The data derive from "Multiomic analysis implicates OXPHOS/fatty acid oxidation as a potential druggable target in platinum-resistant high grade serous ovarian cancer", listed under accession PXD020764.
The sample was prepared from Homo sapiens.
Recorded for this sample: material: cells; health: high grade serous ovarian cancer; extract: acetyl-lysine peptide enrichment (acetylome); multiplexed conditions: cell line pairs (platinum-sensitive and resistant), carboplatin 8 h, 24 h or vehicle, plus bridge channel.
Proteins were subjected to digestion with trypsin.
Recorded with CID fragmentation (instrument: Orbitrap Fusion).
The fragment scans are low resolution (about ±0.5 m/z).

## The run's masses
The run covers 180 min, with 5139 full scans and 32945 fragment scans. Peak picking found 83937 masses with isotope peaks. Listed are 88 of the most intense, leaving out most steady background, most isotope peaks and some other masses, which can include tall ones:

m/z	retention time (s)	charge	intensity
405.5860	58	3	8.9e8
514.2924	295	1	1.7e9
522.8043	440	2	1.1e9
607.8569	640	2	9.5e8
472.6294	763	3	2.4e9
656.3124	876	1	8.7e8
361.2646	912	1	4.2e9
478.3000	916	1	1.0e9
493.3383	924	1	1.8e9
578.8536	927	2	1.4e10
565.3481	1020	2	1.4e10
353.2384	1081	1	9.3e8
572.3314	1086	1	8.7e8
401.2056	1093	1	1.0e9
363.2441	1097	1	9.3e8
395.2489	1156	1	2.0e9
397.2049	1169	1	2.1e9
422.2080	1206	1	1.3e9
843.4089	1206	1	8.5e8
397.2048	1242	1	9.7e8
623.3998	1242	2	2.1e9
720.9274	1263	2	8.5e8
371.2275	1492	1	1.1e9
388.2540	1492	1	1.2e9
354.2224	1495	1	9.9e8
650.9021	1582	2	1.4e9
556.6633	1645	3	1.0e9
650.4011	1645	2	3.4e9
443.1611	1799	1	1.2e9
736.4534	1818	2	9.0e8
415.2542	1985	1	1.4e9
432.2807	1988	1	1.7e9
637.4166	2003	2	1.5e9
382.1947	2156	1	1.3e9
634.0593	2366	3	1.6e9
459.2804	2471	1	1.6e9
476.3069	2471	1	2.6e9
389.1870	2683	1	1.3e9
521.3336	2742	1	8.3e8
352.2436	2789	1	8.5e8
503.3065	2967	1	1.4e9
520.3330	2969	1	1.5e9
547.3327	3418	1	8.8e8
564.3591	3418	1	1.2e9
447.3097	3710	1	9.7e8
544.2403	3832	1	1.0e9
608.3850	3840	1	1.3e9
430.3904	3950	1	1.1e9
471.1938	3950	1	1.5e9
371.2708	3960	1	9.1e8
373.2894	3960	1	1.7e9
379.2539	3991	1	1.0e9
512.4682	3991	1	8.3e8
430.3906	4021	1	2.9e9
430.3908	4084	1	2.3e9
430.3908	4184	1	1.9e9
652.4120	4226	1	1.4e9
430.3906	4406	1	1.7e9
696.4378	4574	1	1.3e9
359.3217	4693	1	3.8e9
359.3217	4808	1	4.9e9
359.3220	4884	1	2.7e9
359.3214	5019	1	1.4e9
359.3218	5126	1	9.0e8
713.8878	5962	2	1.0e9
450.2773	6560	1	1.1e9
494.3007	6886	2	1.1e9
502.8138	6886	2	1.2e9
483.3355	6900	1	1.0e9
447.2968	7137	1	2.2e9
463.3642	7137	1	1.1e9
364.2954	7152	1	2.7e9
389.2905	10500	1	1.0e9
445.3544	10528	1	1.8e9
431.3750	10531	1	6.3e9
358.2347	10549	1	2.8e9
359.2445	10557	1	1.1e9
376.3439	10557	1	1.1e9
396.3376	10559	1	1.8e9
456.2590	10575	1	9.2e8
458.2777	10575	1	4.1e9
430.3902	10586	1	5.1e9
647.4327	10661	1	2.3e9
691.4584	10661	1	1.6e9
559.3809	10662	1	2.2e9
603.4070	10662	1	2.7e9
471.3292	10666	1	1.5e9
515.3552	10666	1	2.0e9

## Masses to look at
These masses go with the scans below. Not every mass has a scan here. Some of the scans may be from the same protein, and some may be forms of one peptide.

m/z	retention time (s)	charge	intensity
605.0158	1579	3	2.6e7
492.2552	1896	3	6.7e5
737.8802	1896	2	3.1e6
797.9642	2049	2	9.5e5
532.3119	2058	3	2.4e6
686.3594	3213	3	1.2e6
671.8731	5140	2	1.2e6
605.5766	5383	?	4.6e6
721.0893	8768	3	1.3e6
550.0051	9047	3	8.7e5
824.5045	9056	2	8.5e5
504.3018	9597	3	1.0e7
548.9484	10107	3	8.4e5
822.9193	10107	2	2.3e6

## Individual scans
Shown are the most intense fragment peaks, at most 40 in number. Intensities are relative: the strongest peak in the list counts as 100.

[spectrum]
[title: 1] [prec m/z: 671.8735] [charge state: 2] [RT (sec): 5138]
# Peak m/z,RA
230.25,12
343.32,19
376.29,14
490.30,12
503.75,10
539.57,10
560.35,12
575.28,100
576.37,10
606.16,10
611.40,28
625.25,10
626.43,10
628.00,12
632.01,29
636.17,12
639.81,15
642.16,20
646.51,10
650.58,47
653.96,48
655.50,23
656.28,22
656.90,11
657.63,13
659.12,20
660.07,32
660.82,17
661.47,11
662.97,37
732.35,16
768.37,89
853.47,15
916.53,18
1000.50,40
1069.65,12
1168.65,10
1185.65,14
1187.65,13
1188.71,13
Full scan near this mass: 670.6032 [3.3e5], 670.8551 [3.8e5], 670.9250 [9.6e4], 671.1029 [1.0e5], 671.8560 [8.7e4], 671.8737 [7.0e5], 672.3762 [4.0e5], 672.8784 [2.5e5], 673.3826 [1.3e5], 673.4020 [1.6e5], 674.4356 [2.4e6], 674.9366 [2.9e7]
Assignments: 575.28 is y(4), 853.47 is y(6), 1000.50 is y(7), 343.32 is b(1), 490.30 is b(2), 768.37 is b(4), 1069.65 is b(6), 1168.65 is b(7), 625.25 is a(3), 662.97 is prec-H2O 2+, 576.37 is y(4) 13C
Ranking:
  (tmt)-IFYDMK(ac)VR [0.99]
Protein: Destrin (DSTN, P60981)

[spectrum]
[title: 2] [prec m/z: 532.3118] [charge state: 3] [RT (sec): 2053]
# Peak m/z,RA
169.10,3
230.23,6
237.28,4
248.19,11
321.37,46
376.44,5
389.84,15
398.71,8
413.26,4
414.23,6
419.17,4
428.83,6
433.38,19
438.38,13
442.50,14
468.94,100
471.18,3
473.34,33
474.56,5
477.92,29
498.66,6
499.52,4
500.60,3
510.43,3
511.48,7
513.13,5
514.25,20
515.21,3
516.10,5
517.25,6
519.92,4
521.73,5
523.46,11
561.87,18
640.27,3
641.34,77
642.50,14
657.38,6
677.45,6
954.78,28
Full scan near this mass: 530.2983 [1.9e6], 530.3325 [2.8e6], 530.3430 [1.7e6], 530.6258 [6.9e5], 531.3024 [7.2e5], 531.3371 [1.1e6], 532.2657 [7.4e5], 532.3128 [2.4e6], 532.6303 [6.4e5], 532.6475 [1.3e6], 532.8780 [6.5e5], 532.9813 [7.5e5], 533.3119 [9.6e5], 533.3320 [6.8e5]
Assignments: 376.44 is y(1), 473.34 is y(2), 237.28 is y(2) 2+, 641.34 is y(4), 321.37 is y(4) 2+, 398.71 is b(5) 2+, 954.78 is b(7), 477.92 is b(7) 2+, 561.87 is b(9) 2+, 519.92 is y(8)-H2O 2+, 389.84 is b(5)-H2O 2+, 433.38 is b(6)-H2O 2+, 468.94 is b(7)-H2O 2+, 414.23 is a(2), 511.48 is a(3), 442.50 is b(6) 2+ or b(2), 642.50 is y(4) 13C
Ranking:
  (tmt)-PDPSK(ac)SAPAPK(tmt) [0.95]
Protein: Histone H2B type 3-B (H2BC26, Q8N257)

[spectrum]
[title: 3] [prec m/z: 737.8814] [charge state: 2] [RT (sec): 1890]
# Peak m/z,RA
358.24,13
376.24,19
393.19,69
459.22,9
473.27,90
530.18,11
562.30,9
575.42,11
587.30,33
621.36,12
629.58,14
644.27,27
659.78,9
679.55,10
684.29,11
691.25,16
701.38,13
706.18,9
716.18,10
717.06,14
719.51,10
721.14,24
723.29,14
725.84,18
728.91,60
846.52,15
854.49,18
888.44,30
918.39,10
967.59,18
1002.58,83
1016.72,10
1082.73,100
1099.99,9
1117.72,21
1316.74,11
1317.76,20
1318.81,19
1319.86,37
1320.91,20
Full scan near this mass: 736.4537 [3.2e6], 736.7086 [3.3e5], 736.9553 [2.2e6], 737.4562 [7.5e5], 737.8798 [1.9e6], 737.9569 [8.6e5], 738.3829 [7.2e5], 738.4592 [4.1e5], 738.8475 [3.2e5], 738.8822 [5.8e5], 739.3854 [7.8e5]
Assignments: 393.19 is y(3), 621.36 is y(5), 888.44 is y(7), 1002.58 is y(8), 358.24 is b(1), 473.27 is b(2), 587.30 is b(3), 684.29 is b(4), 854.49 is b(5), 967.59 is b(6), 1082.73 is b(7), 376.24 is y(3)-NH3, 728.91 is prec-H2O 2+
Ranking:
  (tmt)-QDNPK(ac)LDSMR [0.99]
Protein: Serine/threonine-protein phosphatase 4 regulatory subunit 3A (PPP4R3A, Q6IN85)

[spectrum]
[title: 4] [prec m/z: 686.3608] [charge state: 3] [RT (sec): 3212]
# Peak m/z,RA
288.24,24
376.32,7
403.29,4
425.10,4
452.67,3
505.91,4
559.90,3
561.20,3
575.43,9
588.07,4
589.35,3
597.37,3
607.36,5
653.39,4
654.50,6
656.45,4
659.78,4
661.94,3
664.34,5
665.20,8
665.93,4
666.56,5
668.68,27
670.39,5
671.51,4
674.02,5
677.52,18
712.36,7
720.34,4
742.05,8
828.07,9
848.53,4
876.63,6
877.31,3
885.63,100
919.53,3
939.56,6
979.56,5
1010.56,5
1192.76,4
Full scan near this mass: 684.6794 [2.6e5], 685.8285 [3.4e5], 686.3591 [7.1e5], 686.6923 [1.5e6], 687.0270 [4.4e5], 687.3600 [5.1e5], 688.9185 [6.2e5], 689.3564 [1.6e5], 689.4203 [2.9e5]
Assignments: 288.24 is y(2), 403.29 is y(3), 575.43 is y(5), 712.36 is y(6), 939.56 is y(8), 1010.56 is y(9), 505.91 is y(9) 2+, 607.36 is b(3), 720.34 is b(4), 848.53 is b(5), 919.53 is b(6), 559.90 is b(8) 2+, 742.05 is b(11) 2+, 828.07 is b(13) 2+, 885.63 is b(14) 2+, 589.35 is b(3)-H2O
Ranking:
  (tmt)-FETLQAQAGK(ac)HGDDLR [0.99]
Protein: Keratin, type II cytoskeletal 7 (KRT7, P08729) (or a close relative)

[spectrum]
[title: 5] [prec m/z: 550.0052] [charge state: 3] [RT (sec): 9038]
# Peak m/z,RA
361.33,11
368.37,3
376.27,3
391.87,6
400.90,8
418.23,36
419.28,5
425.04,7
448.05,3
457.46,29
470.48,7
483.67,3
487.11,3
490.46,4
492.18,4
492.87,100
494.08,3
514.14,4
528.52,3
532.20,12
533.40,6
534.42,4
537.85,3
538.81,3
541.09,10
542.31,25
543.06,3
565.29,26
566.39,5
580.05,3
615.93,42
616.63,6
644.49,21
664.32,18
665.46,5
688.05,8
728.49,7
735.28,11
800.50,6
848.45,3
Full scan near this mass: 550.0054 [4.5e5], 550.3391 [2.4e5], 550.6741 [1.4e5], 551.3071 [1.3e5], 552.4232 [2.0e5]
Assignments: 361.33 is y(3), 418.23 is y(4), 565.29 is y(5), 664.32 is y(6), 735.28 is y(7), 368.37 is y(7) 2+, 848.45 is y(8), 800.50 is b(6), 400.90 is b(6) 2+, 457.46 is b(7) 2+, 492.87 is b(8) 2+, 542.31 is b(9) 2+, 615.93 is b(10) 2+, 688.05 is b(12) 2+, 644.49 is b(11) 2+ or y(13)-H2O 2+, 419.28 is y(4) 13C, 566.39 is y(5) 13C, 665.46 is y(6) 13C
Ranking:
  (tmt)-LVTGTVLAVFGSVR [0.99]
Protein: DNA polymerase delta subunit 2 (POLD2, P49005)

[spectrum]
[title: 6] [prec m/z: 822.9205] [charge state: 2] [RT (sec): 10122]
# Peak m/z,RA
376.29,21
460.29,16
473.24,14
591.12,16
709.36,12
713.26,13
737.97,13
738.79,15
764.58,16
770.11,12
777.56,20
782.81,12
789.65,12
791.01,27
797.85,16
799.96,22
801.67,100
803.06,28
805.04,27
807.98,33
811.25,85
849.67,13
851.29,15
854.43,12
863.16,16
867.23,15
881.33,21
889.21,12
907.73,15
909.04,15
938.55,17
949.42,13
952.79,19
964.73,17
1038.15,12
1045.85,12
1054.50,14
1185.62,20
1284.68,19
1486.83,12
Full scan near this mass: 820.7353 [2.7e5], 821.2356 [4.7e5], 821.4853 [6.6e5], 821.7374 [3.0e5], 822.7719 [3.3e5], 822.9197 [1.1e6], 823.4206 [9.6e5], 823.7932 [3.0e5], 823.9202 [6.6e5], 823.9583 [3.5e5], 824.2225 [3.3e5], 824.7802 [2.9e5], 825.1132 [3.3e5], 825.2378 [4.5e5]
Assignments: 854.43 is y(7), 1054.50 is y(9), 1185.62 is y(10), 1284.68 is y(11), 460.29 is b(2), 938.55 is b(6)
Ranking:
  (tmt)-MVMTVFAC(cam)LMGR [0.90]
Protein: Plastin-3 (PLS3, P13797)

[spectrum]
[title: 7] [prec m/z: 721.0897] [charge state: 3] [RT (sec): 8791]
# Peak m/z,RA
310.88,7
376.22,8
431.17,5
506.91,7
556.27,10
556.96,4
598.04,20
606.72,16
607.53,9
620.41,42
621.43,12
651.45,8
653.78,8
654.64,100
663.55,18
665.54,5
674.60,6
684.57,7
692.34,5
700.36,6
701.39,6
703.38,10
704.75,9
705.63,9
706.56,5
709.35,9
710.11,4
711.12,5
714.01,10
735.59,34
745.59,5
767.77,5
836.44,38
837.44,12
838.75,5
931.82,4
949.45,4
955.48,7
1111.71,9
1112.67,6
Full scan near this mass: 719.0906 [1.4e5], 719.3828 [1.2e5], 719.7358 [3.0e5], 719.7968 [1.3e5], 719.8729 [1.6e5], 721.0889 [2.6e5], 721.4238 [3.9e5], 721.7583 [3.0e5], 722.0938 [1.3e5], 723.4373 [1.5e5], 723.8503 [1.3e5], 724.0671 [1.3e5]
Assignments: 376.22 is y(1), 620.41 is y(3), 310.88 is y(3) 2+, 735.59 is y(4), 836.44 is y(5), 949.45 is y(6), 711.12 is y(11) 2+, 684.57 is b(4), 955.48 is b(7), 506.91 is b(8) 2+, 1111.71 is b(9), 556.27 is b(9) 2+, 606.72 is b(10) 2+, 663.55 is b(11) 2+, 714.01 is b(12) 2+, 598.04 is b(10)-H2O 2+, 654.64 is b(11)-H2O 2+, 621.43 is y(3) 13C, 837.44 is y(5) 13C, 1112.67 is b(9) 13C
Ranking:
  (tmt)-EILVGDVGVTITDPFK(tmt) [0.99]
Protein: Destrin (DSTN, P60981)

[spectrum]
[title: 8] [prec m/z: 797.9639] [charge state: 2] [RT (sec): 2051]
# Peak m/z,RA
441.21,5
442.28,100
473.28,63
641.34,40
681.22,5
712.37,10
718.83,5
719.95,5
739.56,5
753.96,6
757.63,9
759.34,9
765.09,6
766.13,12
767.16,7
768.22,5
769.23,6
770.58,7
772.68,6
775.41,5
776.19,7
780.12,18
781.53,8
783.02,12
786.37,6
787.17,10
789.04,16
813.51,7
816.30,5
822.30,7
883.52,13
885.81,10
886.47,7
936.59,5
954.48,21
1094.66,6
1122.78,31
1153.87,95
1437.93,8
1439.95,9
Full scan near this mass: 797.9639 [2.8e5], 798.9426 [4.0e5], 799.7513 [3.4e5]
The same neutral mass as scan 2, at another charge and at about the same time. Recurring here: scan 2's b(7), y(2) and y(4).
Assignments: 473.28 is y(2), 641.34 is y(4), 712.37 is y(5), 1153.87 is y(9), 442.28 is b(2), 883.52 is b(6), 954.48 is b(7), 1122.78 is b(9), 781.53 is y(6)-H2O, 936.59 is b(7)-H2O, 1094.66 is a(9), 789.04 is prec-H2O 2+
Ranking:
  (tmt)-PDPSK(ac)SAPAPK(tmt) [0.90]
Protein: Histone H2B type 3-B (H2BC26, Q8N257)

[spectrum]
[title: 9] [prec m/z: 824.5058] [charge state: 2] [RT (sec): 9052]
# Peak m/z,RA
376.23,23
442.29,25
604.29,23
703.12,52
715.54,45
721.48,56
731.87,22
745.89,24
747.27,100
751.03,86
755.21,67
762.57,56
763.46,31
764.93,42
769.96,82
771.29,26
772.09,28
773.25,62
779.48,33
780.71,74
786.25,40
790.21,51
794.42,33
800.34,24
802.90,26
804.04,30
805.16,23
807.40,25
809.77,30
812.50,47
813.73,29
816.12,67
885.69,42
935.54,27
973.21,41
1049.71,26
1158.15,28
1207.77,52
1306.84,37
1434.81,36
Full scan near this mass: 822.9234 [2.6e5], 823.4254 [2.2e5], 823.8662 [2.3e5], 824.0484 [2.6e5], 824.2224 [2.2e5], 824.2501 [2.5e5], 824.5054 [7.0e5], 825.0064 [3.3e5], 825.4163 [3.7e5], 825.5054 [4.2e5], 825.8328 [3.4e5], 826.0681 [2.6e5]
Assignments: 604.29 is y(12) 2+, 442.29 is b(2), 800.34 is b(6)
Ranking:
  (tmt)-LVTGTVLAVFGSVR [0.50]
Protein: DNA polymerase delta subunit 2 (POLD2, P49005), if the peptide is right

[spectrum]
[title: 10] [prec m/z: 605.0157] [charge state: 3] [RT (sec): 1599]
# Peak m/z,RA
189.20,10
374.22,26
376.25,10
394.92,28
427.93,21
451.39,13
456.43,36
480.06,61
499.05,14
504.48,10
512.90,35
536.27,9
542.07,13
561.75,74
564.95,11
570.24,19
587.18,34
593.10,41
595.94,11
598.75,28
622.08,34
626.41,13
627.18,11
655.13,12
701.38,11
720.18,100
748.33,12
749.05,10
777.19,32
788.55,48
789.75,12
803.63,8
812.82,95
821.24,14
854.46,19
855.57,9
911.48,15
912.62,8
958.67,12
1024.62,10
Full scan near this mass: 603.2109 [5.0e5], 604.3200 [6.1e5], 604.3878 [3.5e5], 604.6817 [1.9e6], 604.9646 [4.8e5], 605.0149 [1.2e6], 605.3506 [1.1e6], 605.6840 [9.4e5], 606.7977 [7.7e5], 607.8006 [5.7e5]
Assignments: -
Ranking: no peptide assigned

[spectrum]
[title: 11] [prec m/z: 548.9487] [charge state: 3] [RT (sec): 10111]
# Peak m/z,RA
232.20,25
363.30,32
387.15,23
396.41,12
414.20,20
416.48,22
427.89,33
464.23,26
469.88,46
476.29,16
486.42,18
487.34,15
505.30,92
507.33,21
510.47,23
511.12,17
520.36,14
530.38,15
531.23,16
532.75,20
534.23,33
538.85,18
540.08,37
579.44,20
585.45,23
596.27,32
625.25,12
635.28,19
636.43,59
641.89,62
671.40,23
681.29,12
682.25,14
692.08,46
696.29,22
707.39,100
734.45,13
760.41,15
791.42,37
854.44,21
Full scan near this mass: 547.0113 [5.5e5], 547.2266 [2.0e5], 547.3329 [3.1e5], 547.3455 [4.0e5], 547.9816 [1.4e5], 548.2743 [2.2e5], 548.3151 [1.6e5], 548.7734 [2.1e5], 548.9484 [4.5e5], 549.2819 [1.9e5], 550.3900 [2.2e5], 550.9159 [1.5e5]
Assignments: 232.20 is y(2), 363.30 is y(3), 476.29 is y(4), 636.43 is y(5), 854.44 is y(7), 427.89 is y(7) 2+, 791.42 is b(5), 469.88 is b(6) 2+, 505.30 is b(7) 2+, 585.45 is b(8) 2+, 641.89 is b(9) 2+, 707.39 is y(6) or b(10) 2+
Ranking:
  (tmt)-MVMTVFAC(cam)LMGR [0.99]
Protein: Plastin-3 (PLS3, P13797)

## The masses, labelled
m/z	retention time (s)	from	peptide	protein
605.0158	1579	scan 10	unknown	-
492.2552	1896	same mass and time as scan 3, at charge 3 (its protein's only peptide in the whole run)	(tmt)-QDNPK(ac)LDSMR	PPP4R3A (rests on one peptide)
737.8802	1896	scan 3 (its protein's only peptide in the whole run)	(tmt)-QDNPK(ac)LDSMR	PPP4R3A (rests on one peptide)
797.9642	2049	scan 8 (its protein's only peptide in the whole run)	(tmt)-PDPSK(ac)SAPAPK(tmt)	H2BC26 (rests on one peptide)
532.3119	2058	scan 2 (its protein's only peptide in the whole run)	(tmt)-PDPSK(ac)SAPAPK(tmt)	H2BC26 (rests on one peptide)
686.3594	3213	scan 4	(tmt)-FETLQAQAGK(ac)HGDDLR	KRT7 (or a close relative)
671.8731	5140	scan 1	(tmt)-IFYDMK(ac)VR	DSTN
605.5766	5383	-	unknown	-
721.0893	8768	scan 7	(tmt)-EILVGDVGVTITDPFK(tmt)	DSTN
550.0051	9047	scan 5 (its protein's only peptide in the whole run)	(tmt)-LVTGTVLAVFGSVR	POLD2 (rests on one peptide)
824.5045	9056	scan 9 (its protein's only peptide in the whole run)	(tmt)-LVTGTVLAVFGSVR (only a guess)	POLD2, if the peptide is right (rests on one peptide)
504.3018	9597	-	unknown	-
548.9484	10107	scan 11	(tmt)-MVMTVFAC(cam)LMGR	PLS3
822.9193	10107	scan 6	(tmt)-MVMTVFAC(cam)LMGR	PLS3

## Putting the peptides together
- Scans 1 and 7: 2 peptides of Destrin (DSTN, P60981). These scans cover residues 14-21 and 54-69 of its 165 residues.